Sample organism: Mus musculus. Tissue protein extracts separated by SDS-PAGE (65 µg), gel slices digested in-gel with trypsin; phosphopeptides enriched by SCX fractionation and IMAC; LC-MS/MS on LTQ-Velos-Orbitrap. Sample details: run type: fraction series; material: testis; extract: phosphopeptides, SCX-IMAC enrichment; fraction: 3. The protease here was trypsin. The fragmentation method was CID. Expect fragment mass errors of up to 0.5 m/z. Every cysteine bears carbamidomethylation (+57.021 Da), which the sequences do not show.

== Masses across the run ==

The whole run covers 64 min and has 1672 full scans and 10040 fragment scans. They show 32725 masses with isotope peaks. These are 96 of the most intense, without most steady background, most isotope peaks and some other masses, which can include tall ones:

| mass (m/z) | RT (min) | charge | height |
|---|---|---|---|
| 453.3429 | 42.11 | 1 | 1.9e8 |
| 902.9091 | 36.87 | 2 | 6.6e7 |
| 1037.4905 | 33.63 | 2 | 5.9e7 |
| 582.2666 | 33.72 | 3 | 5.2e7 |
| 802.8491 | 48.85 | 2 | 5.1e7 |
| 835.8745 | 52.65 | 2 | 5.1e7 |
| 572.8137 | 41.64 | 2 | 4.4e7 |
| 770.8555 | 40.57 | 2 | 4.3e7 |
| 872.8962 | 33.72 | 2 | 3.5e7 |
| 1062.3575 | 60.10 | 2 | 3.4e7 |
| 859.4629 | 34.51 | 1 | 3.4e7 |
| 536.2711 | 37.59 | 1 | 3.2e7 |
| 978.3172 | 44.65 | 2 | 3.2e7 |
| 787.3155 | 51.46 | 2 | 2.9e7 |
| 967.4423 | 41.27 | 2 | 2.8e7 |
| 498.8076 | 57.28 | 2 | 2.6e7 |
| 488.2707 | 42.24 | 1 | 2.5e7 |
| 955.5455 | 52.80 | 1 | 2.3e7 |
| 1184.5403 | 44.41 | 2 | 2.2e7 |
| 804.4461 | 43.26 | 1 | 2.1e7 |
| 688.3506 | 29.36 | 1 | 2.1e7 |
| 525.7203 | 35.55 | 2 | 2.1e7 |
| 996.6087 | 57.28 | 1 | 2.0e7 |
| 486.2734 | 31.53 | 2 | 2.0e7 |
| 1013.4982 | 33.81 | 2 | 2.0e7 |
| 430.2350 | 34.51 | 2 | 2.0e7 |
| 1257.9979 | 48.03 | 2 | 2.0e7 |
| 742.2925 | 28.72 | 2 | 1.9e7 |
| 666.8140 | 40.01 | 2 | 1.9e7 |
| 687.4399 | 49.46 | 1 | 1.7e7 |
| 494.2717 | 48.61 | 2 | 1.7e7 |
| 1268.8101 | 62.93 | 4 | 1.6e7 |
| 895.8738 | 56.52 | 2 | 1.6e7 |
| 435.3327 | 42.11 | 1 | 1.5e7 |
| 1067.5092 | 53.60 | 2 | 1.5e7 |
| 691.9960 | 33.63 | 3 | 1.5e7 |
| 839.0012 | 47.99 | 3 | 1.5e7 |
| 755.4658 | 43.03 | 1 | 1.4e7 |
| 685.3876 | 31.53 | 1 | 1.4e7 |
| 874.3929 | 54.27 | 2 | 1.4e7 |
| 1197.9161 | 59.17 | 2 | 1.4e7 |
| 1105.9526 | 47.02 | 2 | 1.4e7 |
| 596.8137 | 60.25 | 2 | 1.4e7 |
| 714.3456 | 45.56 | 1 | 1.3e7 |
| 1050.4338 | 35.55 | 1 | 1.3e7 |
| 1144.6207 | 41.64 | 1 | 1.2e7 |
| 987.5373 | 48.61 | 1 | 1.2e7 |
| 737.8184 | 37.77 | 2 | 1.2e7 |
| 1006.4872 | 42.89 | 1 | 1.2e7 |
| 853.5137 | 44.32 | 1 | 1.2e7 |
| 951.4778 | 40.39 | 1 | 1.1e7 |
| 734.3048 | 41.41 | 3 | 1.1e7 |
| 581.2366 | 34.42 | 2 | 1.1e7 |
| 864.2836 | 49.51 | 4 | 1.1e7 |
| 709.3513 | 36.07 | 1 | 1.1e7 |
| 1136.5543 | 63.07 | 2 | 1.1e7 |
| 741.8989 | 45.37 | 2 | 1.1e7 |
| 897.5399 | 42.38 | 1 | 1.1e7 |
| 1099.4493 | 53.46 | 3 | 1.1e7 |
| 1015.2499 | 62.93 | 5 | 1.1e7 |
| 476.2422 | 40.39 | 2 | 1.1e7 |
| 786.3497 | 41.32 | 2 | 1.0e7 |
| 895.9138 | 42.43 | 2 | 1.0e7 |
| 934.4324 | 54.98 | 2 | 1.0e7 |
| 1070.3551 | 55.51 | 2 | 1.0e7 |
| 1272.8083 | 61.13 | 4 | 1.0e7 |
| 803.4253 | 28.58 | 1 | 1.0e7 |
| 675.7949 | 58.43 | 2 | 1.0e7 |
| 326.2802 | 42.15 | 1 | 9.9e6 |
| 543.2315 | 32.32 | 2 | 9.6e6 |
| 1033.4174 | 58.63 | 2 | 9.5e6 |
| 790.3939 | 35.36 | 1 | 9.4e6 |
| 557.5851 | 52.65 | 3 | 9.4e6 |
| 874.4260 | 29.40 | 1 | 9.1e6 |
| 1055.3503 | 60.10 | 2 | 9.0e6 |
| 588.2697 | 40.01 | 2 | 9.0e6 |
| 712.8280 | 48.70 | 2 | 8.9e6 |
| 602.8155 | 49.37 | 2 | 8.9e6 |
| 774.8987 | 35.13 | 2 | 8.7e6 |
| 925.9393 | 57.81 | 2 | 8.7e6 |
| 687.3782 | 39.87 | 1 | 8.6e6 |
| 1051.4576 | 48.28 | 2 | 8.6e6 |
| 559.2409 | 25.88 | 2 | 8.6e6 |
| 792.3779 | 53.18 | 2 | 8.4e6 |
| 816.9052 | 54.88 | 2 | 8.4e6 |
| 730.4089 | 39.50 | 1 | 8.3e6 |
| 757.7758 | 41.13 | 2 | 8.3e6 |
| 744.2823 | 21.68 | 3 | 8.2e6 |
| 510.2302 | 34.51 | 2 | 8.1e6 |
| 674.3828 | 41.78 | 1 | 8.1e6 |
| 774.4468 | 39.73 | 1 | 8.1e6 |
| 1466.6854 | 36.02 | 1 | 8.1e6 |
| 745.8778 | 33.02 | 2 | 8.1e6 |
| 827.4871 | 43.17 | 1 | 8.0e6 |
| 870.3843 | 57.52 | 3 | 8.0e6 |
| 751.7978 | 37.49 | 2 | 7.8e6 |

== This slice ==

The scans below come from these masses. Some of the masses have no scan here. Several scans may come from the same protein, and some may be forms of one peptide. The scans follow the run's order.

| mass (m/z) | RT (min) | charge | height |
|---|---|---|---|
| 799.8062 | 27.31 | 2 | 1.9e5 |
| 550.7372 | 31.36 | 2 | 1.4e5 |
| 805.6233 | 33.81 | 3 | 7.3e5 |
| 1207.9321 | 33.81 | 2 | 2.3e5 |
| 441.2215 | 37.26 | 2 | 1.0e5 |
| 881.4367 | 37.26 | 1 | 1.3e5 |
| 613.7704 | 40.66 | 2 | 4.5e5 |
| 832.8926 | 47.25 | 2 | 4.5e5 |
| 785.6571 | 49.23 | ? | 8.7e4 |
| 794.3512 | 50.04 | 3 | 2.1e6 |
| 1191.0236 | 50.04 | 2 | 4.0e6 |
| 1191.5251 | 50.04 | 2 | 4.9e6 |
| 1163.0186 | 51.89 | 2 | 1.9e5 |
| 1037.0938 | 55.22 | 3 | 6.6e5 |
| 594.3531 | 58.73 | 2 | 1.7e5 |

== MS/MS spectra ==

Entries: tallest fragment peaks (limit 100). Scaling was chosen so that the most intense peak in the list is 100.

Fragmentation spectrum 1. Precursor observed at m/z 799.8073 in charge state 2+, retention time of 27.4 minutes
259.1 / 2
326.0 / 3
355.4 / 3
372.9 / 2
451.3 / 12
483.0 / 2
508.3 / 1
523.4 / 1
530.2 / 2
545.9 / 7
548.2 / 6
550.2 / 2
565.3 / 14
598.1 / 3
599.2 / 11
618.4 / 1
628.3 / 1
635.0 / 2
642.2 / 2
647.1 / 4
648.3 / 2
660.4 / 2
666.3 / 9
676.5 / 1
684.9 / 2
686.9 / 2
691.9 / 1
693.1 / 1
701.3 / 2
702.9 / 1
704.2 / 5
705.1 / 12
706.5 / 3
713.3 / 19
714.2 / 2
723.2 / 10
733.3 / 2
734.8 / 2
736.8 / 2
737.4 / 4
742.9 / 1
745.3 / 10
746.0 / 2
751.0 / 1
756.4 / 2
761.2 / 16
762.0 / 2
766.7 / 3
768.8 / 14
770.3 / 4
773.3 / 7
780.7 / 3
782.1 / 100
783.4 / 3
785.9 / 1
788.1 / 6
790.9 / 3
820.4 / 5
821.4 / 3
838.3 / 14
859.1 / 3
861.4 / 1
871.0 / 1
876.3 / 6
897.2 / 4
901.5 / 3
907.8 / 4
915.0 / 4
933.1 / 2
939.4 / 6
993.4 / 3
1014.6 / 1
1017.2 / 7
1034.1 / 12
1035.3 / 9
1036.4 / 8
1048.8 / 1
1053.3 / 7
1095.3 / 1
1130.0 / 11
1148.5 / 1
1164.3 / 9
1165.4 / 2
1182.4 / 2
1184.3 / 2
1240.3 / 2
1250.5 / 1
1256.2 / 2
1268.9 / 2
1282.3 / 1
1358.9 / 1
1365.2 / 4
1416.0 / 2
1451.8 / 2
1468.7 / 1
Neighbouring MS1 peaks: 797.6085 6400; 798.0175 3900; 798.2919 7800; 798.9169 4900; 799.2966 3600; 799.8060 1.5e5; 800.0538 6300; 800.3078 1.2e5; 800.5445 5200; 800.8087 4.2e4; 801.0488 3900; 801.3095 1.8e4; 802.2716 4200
Peak annotations: 451.3 -> y4; 548.2 -> y5-NH3; 565.3 -> y5; 666.3 -> y6; 713.3 -> y13^2; 723.2 -> y7; 761.2 -> b6; 762.0 -> b6 iso1; 790.9 -> p-H2O^2; 820.4 -> y8-H2O; 838.3 -> y8; 859.1 -> b7-NH3; 876.3 -> b7; 933.1 -> b8; 939.4 -> y9; 1017.2 -> b9-NH3; 1034.1 -> b9; 1035.3 -> b9 iso1; 1053.3 -> y10; 1164.3 -> y11-H2O; 1182.4 -> y11
Top candidate: [Acetyl]-MNEENTDGTNGCSK
Posterior probability: 99%
Alternatives: n/a
Protein: Probable RNA-binding protein 46 (Rbm46, P86049)

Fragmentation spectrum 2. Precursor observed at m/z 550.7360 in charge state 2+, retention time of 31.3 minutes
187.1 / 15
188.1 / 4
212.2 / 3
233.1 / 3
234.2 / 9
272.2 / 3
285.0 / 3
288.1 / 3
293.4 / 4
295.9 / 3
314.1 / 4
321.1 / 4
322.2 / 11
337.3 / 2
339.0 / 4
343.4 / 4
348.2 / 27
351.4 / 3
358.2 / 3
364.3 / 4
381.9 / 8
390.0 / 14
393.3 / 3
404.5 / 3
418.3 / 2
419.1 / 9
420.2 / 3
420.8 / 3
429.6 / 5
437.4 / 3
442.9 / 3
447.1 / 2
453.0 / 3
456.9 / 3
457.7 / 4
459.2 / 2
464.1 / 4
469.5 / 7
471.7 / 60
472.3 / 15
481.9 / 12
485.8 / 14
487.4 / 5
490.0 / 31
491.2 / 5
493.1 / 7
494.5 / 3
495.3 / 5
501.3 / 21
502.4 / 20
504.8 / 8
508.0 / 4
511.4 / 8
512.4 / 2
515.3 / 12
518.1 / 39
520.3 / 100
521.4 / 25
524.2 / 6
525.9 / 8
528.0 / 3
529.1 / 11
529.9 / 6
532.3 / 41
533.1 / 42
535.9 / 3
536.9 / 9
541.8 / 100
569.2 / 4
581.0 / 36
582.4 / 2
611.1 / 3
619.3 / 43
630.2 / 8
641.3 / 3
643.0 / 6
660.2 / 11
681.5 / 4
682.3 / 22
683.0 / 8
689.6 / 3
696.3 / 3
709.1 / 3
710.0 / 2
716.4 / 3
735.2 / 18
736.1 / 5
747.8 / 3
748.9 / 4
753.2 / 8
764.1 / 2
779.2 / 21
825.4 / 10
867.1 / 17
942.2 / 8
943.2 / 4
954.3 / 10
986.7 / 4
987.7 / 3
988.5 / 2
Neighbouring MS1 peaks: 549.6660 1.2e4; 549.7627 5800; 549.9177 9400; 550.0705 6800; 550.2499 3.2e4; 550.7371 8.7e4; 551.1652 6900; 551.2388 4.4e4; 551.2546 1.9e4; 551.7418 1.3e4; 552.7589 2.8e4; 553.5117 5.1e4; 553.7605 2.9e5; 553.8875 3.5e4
Peak annotations: 234.2 -> y2; 322.2 -> b2; 348.2 -> y3; 390.0 -> y7^2; 419.1 -> y4; 420.2 -> y4 iso1; 464.1 -> b3-H2O; 471.7 -> y8^2; 481.9 -> b3; 520.3 -> y5; 521.4 -> y5 iso1; 541.8 -> p-H2O^2; 581.0 -> b4; 619.3 -> y6; 682.3 -> b5; 735.2 -> b6-H2O; 736.1 -> b6-H2O iso1; 753.2 -> b6; 779.2 -> y7; 867.1 -> b7; 954.3 -> b8
Top candidate: [Carbamyl]-DYCVTANSK
Posterior probability: 90%
Alternatives: n/a
Protein: L-lactate dehydrogenase A chain (Ldha, P06151)

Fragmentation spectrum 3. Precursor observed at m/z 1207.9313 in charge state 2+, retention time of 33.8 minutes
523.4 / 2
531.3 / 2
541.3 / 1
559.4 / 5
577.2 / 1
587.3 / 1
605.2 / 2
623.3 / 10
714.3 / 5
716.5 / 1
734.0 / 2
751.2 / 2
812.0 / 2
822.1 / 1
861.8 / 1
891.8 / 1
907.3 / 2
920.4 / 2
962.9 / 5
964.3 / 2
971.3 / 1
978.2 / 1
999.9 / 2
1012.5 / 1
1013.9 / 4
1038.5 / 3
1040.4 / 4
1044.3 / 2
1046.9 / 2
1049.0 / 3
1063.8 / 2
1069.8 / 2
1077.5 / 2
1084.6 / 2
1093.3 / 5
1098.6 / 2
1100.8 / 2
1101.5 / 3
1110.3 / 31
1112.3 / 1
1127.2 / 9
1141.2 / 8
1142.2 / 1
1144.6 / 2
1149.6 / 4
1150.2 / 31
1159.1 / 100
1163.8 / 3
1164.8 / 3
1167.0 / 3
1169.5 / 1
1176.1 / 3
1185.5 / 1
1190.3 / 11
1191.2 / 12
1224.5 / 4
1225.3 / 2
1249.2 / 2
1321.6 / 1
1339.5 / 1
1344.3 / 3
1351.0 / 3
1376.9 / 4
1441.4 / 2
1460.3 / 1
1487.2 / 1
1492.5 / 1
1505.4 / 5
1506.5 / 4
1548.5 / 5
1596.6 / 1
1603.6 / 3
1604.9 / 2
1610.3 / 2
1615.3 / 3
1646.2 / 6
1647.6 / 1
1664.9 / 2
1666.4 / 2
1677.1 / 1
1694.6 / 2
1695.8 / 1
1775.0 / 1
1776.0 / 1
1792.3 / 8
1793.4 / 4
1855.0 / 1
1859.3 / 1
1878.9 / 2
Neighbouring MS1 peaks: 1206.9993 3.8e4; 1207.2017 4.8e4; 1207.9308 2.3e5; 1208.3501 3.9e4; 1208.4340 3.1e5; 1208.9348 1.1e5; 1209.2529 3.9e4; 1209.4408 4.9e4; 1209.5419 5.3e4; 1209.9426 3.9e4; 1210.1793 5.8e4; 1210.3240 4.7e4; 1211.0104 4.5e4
Peak annotations: 577.2 -> b6-H3PO4; 605.2 -> y5-H2O; 623.3 -> y5; 714.3 -> b7-H3PO4; 962.9 -> y17-H3PO4^2; 978.2 -> b9-H3PO4; 1038.5 -> y9; 1049.0 -> y19-H3PO4^2; 1077.5 -> y20-H3PO4^2; 1093.3 -> b10-H3PO4; 1150.2 -> b11-H3PO4; 1159.1 -> p-H3PO4^2; 1191.2 -> b10; 1224.5 -> y11; 1505.4 -> y14-H3PO4; 1603.6 -> y14; 1694.6 -> b16-H3PO4; 1695.8 -> b16-H3PO4 iso1; 1792.3 -> b16; 1793.4 -> b16 iso1
Top candidate: YGGDS[Phospho]DHPS[Phospho]DGETSVQPM[Oxidation]MTK
Posterior probability: 99%
Alternatives: n/a
Protein: Microprocessor complex subunit DGCR8 (Dgcr8, Q9EQM6)

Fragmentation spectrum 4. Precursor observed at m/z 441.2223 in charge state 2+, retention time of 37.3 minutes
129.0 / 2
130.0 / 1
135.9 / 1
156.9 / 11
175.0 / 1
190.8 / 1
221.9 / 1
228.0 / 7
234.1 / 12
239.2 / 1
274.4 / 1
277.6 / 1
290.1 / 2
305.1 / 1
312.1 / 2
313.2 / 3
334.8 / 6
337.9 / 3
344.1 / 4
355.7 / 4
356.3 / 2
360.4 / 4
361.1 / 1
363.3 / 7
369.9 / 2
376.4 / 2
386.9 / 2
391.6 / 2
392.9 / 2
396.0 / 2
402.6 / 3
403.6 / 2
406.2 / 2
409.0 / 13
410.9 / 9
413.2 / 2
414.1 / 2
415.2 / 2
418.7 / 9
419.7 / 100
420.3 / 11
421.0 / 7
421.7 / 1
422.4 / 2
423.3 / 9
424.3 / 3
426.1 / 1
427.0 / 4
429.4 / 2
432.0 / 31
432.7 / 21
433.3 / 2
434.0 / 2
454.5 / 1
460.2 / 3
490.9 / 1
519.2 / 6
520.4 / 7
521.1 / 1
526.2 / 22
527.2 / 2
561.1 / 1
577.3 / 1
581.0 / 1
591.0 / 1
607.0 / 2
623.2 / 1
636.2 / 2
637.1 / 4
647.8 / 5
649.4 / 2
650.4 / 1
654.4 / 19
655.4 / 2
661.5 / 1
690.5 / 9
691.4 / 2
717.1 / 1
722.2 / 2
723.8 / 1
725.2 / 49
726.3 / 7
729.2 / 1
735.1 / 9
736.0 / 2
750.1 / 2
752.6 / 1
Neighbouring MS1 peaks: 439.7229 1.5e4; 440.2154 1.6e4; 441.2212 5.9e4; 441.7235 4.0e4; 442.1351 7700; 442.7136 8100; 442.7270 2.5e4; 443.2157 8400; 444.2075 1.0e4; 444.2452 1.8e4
Peak annotations: 156.9 -> b1; 228.0 -> b2; 234.1 -> y2; 432.0 -> p-H2O^2; 519.2 -> b4; 526.2 -> y4; 527.2 -> y4 iso1; 637.1 -> y5-NH3; 654.4 -> y5; 655.4 -> y5 iso1; 725.2 -> y6; 726.3 -> y6 iso1; 735.1 -> b6; 736.0 -> b6 iso1
Top candidate: [Carbamyl]-LAQYESK
Posterior probability: 85%
Alternatives: n/a
Protein: Elongation factor 1-beta (Eef1b, O70251)

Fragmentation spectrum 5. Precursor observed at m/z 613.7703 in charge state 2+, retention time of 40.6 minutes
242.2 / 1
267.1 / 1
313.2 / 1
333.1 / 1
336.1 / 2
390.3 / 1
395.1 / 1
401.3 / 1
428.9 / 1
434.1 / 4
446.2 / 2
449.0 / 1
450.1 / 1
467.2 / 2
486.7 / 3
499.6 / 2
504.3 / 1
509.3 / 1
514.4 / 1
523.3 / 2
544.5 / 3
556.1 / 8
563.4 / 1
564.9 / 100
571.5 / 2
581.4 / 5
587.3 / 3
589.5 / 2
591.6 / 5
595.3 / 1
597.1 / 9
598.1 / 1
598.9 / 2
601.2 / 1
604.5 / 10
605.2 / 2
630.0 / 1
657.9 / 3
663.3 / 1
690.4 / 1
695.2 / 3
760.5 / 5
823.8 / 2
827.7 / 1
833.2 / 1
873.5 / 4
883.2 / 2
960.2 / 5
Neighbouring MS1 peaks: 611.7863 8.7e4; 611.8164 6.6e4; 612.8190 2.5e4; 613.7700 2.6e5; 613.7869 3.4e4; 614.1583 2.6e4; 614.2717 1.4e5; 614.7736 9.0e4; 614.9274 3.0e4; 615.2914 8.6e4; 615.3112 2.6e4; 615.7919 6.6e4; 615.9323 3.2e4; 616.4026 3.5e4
Peak annotations: 434.1 -> y4; 467.2 -> b4; 564.9 -> p-H3PO4^2; 597.1 -> y5; 598.1 -> y5 iso1; 604.5 -> p-H2O^2; 695.2 -> b6-H3PO4; 873.5 -> y7; 960.2 -> y8
Top candidate: S[Phospho]VSLYYTGEK
Posterior probability: 99%
Alternatives: n/a
Protein: Nucleolin (Ncl, P09405)

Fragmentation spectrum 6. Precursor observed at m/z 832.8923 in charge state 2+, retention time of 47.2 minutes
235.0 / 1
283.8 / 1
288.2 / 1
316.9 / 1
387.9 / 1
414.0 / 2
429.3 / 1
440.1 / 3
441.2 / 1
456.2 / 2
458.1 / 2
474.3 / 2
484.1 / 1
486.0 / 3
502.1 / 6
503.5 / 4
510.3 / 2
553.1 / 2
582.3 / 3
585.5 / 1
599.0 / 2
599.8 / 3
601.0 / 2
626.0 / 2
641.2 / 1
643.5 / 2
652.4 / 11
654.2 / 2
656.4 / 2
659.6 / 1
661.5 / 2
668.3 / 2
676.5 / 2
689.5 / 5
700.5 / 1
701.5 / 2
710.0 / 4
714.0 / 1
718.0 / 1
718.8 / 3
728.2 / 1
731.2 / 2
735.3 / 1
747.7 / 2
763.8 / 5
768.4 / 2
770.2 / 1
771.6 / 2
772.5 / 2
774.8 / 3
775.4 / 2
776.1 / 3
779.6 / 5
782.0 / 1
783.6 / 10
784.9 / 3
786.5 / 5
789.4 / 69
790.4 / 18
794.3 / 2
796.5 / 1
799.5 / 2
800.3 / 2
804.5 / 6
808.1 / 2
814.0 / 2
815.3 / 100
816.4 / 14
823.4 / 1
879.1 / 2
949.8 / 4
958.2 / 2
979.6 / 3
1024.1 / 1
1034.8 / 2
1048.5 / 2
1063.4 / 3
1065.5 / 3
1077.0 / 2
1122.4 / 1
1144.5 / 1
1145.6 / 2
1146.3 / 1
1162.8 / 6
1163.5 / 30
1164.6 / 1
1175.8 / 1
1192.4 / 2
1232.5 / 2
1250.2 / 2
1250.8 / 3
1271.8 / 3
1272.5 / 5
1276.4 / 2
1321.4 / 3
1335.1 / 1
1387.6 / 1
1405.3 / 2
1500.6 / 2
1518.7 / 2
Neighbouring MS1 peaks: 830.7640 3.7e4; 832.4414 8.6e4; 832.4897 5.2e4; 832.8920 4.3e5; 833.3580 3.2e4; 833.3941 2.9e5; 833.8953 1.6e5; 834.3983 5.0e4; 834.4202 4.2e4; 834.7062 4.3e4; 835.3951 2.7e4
Peak annotations: 474.3 -> a5; 502.1 -> b5; 503.5 -> y4; 626.0 -> y11^2; 652.4 -> y12-H2O^2; 689.5 -> y6; 775.4 -> y14^2; 783.6 -> p-H3PO4^2; 1063.4 -> b10; 1065.5 -> y10-H3PO4; 1145.6 -> y10-H2O; 1162.8 -> b11; 1163.5 -> y10; 1164.6 -> y10 iso1; 1250.8 -> y11; 1272.5 -> b12-H2O; 1518.7 -> b14
Top candidate: DIDASPS[Phospho]PLSVQDLK
Posterior probability: 90%
Alternatives: DIDASPSPLS[Phospho]VQDLK, probability 10%
Protein: SURP and G-patch domain-containing protein 1 (Sugp1, Q8CH02)

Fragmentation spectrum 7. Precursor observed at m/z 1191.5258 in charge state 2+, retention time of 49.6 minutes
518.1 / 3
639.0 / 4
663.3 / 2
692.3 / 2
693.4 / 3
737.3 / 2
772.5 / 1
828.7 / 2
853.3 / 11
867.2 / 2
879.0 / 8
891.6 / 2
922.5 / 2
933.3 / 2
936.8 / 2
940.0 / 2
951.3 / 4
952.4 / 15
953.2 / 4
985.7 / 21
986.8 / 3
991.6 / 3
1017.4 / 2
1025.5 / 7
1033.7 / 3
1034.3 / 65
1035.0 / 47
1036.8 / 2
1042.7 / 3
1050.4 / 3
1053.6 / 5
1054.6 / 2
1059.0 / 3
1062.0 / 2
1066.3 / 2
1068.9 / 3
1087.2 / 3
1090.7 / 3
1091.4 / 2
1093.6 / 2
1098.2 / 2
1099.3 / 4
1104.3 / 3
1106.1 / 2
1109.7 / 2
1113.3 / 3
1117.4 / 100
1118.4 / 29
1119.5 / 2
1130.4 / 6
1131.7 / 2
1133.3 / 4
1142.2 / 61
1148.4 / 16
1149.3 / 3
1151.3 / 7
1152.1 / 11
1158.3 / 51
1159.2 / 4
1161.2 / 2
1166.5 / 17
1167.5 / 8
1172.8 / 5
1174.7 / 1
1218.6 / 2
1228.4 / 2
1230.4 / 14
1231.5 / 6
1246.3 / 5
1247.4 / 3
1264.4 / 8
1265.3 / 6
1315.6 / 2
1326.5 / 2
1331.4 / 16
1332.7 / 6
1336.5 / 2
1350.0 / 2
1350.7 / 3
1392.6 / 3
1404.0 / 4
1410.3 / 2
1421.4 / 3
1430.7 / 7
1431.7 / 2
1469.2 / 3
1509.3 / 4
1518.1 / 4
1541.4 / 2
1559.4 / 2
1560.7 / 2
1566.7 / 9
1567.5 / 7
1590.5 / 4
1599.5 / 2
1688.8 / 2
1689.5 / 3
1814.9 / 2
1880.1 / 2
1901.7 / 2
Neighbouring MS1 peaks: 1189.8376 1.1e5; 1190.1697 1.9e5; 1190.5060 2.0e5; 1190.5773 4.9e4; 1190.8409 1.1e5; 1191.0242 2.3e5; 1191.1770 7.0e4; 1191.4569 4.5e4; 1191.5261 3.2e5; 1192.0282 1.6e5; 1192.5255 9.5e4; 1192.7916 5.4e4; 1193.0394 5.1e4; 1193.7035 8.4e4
Peak annotations: 518.1 -> y5; 853.3 -> b8-H3PO4; 933.3 -> b8-H2O; 936.8 -> y17-H3PO4^2; 951.3 -> b8; 952.4 -> b9-H3PO4; 953.2 -> b9-H3PO4 iso1; 985.7 -> y17^2 or y18-H3PO4^2; 1034.3 -> y18^2; 1050.4 -> b9; 1099.3 -> y10-H2O; 1117.4 -> y10; 1118.4 -> y10 iso1; 1133.3 -> b10-H2O; 1142.2 -> p-H3PO4^2; 1151.3 -> b10; 1166.5 -> b11-H3PO4; 1167.5 -> b11-H3PO4 iso1; 1230.4 -> y11; 1231.5 -> y11 iso1; 1246.3 -> b11-H2O; 1247.4 -> b11-H2O iso1; 1264.4 -> b11; 1265.3 -> b11 iso1; 1331.4 -> y12; 1392.6 -> b13-H3PO4; 1430.7 -> y13; 1431.7 -> y13 iso1; 1688.8 -> y15
Top candidate: SLIPS[Phospho]DEEVTLPEDEESGQAR with an M+1 precursor
Posterior probability: 95%
Alternatives: n/a
Protein: Dynein axonemal heavy chain 8 (Dnah8, Q91XQ0)

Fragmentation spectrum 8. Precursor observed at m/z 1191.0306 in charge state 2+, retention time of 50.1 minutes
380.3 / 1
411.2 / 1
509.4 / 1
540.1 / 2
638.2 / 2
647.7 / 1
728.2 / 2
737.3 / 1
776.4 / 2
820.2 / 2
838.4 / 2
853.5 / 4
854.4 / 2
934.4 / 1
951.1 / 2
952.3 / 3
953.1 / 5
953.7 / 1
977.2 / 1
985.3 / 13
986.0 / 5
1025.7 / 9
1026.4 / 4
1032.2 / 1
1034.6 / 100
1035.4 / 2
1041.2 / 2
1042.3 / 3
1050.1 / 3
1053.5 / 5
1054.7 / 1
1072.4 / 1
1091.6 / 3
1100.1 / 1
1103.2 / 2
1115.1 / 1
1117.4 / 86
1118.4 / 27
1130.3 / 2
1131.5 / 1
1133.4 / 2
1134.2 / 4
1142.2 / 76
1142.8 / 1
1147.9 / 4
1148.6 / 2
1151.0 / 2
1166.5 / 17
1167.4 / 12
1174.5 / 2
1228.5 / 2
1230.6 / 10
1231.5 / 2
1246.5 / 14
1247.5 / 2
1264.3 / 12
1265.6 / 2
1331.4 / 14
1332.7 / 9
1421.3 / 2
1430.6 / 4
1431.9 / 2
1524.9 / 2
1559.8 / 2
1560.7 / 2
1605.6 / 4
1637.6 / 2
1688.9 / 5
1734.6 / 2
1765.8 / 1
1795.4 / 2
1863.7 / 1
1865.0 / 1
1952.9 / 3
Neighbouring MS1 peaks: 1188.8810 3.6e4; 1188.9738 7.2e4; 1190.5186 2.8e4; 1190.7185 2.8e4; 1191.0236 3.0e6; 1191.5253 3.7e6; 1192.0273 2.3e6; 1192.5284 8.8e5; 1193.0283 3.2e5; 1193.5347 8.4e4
Peak annotations: 776.4 -> y7; 853.5 -> b8-H3PO4; 854.4 -> b8-H3PO4 iso1; 952.3 -> b9-H3PO4; 985.3 -> y18-H3PO4^2; 1025.7 -> y18-H2O^2 or y18-NH3^2; 1034.6 -> y18^2; 1050.1 -> b9; 1053.5 -> b10-H3PO4; 1054.7 -> b10-H3PO4 iso1; 1117.4 -> y10; 1118.4 -> y10 iso1; 1142.2 -> p-H3PO4^2; 1166.5 -> b11-H3PO4; 1167.4 -> b11-H3PO4 iso1; 1230.6 -> y11; 1231.5 -> y11 iso1; 1246.5 -> b11-H2O; 1247.5 -> b11-H2O iso1; 1264.3 -> b11; 1331.4 -> y12; 1430.6 -> y13; 1605.6 -> b14; 1688.9 -> y15; 1765.8 -> b16-H3PO4; 1952.9 -> y17-H2O
Top candidate: SLIPS[Phospho]DEEVTLPEDEESGQAR
Posterior probability: 99%
Alternatives: n/a
Protein: Dynein axonemal heavy chain 8 (Dnah8, Q91XQ0)

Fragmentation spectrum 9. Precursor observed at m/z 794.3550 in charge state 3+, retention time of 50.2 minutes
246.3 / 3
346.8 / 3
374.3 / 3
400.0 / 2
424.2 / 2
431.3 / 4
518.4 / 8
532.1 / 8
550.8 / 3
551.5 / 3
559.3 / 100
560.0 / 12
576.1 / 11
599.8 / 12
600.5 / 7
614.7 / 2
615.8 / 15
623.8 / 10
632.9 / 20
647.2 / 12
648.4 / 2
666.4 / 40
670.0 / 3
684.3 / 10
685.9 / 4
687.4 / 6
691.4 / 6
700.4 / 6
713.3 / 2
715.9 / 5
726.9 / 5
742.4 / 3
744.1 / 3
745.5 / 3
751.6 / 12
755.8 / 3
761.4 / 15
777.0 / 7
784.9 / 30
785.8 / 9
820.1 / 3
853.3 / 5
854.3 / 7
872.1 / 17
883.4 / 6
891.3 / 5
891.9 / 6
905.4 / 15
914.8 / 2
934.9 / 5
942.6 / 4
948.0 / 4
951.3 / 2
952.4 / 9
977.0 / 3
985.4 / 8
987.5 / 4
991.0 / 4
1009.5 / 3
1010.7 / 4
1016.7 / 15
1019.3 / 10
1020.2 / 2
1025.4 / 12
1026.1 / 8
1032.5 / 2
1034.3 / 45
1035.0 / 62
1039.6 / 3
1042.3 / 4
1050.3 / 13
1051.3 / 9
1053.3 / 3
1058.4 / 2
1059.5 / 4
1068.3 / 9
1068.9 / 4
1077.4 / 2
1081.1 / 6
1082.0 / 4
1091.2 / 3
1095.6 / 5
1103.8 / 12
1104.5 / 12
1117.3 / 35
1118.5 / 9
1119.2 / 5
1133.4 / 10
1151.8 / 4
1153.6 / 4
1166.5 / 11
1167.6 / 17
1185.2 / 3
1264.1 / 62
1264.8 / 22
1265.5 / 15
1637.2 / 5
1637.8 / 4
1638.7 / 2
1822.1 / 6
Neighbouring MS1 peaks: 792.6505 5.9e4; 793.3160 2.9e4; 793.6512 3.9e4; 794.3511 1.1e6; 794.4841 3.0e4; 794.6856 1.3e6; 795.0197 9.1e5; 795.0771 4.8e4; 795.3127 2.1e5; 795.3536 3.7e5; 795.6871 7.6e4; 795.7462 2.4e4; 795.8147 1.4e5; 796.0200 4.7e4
The same neutral mass as scan 8, at another charge and at about the same time. The peaks in common include that scan's b9, y10 and y18^2.
Peak annotations: 431.3 -> y4; 559.3 -> y10^2; 576.1 -> b10^2; 615.8 -> y11^2; 623.8 -> b11-H2O^2; 632.9 -> b11^2; 647.2 -> y6; 666.4 -> y12^2; 715.9 -> y13^2; 853.3 -> b8-H3PO4; 883.4 -> b16-H3PO4^2; 891.3 -> y8; 951.3 -> b8; 952.4 -> b9-H3PO4; 985.4 -> y18-H3PO4^2; 1019.3 -> b19-H3PO4^2; 1025.4 -> y18-H2O^2; 1034.3 -> y18^2; 1050.3 -> b9; 1051.3 -> b9 iso1; 1053.3 -> b10-H3PO4; 1068.3 -> b19^2; 1103.8 -> b20^2; 1117.3 -> y10; 1118.5 -> y10 iso1; 1133.4 -> b10-H2O; 1166.5 -> b11-H3PO4
Top candidate: SLIPS[Phospho]DEEVTLPEDEESGQAR
Posterior probability: 95%
Alternatives: S[Phospho]LIPSDEEVTLPEDEESGQAR, probability 5%
Protein: Dynein axonemal heavy chain 8 (Dnah8, Q91XQ0)

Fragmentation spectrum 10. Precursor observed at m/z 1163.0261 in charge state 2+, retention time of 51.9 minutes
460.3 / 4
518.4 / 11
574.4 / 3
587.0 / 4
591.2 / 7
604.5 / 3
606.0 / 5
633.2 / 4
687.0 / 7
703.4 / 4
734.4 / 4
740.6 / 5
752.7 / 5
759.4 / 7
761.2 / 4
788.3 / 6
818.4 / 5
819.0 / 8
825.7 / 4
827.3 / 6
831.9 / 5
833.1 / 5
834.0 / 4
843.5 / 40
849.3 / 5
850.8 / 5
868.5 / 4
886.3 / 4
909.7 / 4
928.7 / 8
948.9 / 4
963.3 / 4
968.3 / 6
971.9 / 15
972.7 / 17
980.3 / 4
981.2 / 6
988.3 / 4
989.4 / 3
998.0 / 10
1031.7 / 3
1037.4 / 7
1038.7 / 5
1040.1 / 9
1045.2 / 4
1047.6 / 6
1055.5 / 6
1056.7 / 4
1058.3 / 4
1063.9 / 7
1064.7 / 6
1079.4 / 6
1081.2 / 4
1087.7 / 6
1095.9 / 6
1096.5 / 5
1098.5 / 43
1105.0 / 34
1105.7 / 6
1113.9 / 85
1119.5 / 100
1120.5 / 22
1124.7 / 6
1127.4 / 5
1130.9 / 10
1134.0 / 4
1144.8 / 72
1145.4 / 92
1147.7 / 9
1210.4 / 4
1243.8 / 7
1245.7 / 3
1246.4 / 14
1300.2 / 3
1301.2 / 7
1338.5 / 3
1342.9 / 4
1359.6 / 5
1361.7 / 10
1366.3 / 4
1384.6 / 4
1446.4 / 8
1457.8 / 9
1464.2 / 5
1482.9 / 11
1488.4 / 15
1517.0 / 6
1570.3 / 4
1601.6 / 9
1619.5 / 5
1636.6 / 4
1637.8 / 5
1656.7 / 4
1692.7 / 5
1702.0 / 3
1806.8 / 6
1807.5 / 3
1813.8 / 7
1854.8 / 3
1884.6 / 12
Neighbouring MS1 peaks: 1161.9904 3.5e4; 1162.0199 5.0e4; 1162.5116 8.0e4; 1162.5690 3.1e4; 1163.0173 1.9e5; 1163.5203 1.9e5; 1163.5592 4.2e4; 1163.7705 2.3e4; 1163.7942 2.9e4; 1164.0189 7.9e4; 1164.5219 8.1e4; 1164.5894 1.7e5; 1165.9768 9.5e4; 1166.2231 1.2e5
Peak annotations: 518.4 -> y5; 591.2 -> b5-H2O; 633.2 -> y6; 843.5 -> y8; 868.5 -> b8-H3PO4; 981.2 -> b9-H3PO4; 998.0 -> y18^2; 1079.4 -> b9; 1113.9 -> p-H3PO4^2; 1145.4 -> y11; 1246.4 -> y12; 1359.6 -> y13; 1384.6 -> b13-H3PO4; 1488.4 -> y14; 1601.6 -> y15; 1692.7 -> b15; 1813.8 -> y17
Top candidate: GSWT[Phospho]PDLEITSSQPLDGQGEK
Posterior probability: 95%
Alternatives: n/a
Protein: BTB/POZ domain-containing protein 18 (Btbd18, A0A0A6YY25)

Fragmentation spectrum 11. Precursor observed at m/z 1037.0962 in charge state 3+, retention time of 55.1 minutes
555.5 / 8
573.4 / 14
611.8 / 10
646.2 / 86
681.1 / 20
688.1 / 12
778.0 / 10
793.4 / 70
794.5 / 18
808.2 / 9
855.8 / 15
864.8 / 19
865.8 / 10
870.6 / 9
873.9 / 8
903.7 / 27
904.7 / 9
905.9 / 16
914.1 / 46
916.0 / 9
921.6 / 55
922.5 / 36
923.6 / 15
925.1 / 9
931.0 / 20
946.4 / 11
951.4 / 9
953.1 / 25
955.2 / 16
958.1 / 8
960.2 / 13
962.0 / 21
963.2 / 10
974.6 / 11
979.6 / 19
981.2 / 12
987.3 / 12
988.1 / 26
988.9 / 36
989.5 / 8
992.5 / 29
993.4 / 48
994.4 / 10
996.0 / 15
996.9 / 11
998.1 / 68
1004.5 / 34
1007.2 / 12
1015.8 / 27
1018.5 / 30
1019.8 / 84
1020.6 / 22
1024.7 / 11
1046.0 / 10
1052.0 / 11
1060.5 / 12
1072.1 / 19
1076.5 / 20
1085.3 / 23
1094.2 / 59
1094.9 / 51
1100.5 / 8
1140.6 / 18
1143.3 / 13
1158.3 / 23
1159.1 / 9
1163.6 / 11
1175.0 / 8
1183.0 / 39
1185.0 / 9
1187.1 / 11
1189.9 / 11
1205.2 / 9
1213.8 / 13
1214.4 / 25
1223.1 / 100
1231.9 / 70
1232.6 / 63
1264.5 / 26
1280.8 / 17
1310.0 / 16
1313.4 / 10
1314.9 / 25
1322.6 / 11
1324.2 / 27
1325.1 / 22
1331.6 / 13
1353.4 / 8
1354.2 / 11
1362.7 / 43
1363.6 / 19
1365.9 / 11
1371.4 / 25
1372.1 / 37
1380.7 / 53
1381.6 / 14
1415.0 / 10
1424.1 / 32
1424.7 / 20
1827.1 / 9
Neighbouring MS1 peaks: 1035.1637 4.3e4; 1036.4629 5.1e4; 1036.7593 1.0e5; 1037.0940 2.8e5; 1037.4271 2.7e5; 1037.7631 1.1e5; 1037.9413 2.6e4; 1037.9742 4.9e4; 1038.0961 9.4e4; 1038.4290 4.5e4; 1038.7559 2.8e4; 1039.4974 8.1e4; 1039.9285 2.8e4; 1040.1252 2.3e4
Peak annotations: 646.2 -> y6; 793.4 -> y7; 794.5 -> y7 iso1; 873.9 -> b16-H3PO4^2; 903.7 -> y16^2; 921.6 -> y8; 922.5 -> y8 iso1; 951.4 -> b9-H3PO4; 988.9 -> b18-H3PO4^2; 1004.5 -> p-H3PO4^3; 1094.9 -> b19^2; 1158.3 -> b20^2; 1163.6 -> y10; 1183.0 -> b21-H3PO4^2; 1223.1 -> b21-H2O^2; 1231.9 -> b21^2 or b22-H3PO4^2; 1264.5 -> y11; 1280.8 -> b22^2; 1324.2 -> b23^2; 1331.6 -> b24-H3PO4^2; 1380.7 -> b24^2; 1424.1 -> b25^2
Top candidate: DT[Phospho]YSDRSGSSS[Phospho]PDSEITELKFPSISQD with an M+1 precursor
Posterior probability: 30%
Alternatives: DTYS[Phospho]DRSGSSS[Phospho]PDSEITELKFPSISQD with an M+1 precursor, probability 15%; DT[Phospho]YSDRSGSS[Phospho]SPDSEITELKFPSISQD with an M+1 precursor, probability 5%; DTY[Phospho]SDRSGSSS[Phospho]PDSEITELKFPSISQD with an M+1 precursor, probability 5%
Protein: CTP synthase 1 (Ctps1, P70698), if the peptide is right

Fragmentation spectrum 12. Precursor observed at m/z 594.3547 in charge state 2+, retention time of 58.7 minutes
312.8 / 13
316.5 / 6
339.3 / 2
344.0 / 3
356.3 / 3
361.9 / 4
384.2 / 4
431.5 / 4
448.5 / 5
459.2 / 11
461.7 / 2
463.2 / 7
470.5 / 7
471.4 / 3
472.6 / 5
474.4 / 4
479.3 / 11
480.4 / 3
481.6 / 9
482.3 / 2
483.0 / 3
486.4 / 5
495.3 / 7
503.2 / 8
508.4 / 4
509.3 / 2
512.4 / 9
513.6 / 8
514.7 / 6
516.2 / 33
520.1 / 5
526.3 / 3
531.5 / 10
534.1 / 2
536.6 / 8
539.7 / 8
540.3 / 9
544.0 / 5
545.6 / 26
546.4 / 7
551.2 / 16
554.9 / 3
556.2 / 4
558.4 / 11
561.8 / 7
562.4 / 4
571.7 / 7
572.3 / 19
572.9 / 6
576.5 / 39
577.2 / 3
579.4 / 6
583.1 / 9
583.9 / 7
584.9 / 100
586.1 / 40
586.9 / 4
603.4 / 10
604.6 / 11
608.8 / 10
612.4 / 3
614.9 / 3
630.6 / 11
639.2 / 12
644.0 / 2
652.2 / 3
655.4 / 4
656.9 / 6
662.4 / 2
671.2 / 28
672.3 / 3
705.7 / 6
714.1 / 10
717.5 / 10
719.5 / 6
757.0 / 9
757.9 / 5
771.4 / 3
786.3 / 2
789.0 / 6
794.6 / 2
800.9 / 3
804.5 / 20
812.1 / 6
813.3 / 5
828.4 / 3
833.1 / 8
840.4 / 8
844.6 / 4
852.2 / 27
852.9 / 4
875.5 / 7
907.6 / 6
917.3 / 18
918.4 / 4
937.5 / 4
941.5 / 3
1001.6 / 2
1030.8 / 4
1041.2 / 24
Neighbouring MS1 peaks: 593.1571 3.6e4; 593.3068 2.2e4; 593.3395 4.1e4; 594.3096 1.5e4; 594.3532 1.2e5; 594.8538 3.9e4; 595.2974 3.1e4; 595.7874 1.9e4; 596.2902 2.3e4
Peak annotations: 384.2 -> b4; 474.4 -> y4; 531.5 -> y5; 540.3 -> b6-H2O; 558.4 -> b6; 584.9 -> p-H2O^2; 612.4 -> y6-H2O; 630.6 -> y6; 717.5 -> y7; 804.5 -> y8; 875.5 -> y9
Top candidate: [Carbamyl]-GVIASSVGTILK
Posterior probability: 80%
Alternatives: n/a
Protein: CTP synthase 1 (Ctps1, P70698), if the peptide is right

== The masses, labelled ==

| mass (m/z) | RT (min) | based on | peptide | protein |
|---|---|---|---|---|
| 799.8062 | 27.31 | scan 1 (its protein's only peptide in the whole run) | [Acetyl]-MNEENTDGTNGCSK | Rbm46 (rests on one peptide) |
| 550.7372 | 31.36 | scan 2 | [Carbamyl]-DYCVTANSK | Ldha |
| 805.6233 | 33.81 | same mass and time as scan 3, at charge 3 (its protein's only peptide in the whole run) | YGGDS[Phospho]DHPS[Phospho]DGETSVQPM[Oxidation]MTK | Dgcr8 (rests on one peptide) |
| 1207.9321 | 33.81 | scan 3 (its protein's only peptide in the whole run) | YGGDS[Phospho]DHPS[Phospho]DGETSVQPM[Oxidation]MTK | Dgcr8 (rests on one peptide) |
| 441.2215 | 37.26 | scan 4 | [Carbamyl]-LAQYESK | Eef1b |
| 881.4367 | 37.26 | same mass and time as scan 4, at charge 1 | [Carbamyl]-LAQYESK | Eef1b |
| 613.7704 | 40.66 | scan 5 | S[Phospho]VSLYYTGEK | Ncl |
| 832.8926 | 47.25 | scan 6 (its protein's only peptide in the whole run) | DIDASPS[Phospho]PLSVQDLK (site uncertain) | Sugp1 (rests on one peptide) |
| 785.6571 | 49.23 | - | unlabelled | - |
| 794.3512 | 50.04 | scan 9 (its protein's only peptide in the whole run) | SLIPS[Phospho]DEEVTLPEDEESGQAR (site uncertain) | Dnah8 (rests on one peptide) |
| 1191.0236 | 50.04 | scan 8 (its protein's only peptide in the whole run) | SLIPS[Phospho]DEEVTLPEDEESGQAR | Dnah8 (rests on one peptide) |
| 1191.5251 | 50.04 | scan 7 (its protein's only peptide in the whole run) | SLIPS[Phospho]DEEVTLPEDEESGQAR with an M+1 precursor | Dnah8 (rests on one peptide) |
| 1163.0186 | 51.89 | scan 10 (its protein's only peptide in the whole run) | GSWT[Phospho]PDLEITSSQPLDGQGEK | Btbd18 (rests on one peptide) |
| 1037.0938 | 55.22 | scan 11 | DT[Phospho]YSDRSGSSS[Phospho]PDSEITELKFPSISQD with an M+1 precursor (only a guess) | Ctps1, if the peptide is right |
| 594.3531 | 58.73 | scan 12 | [Carbamyl]-GVIASSVGTILK (uncertain) | Ctps1, if the peptide is right |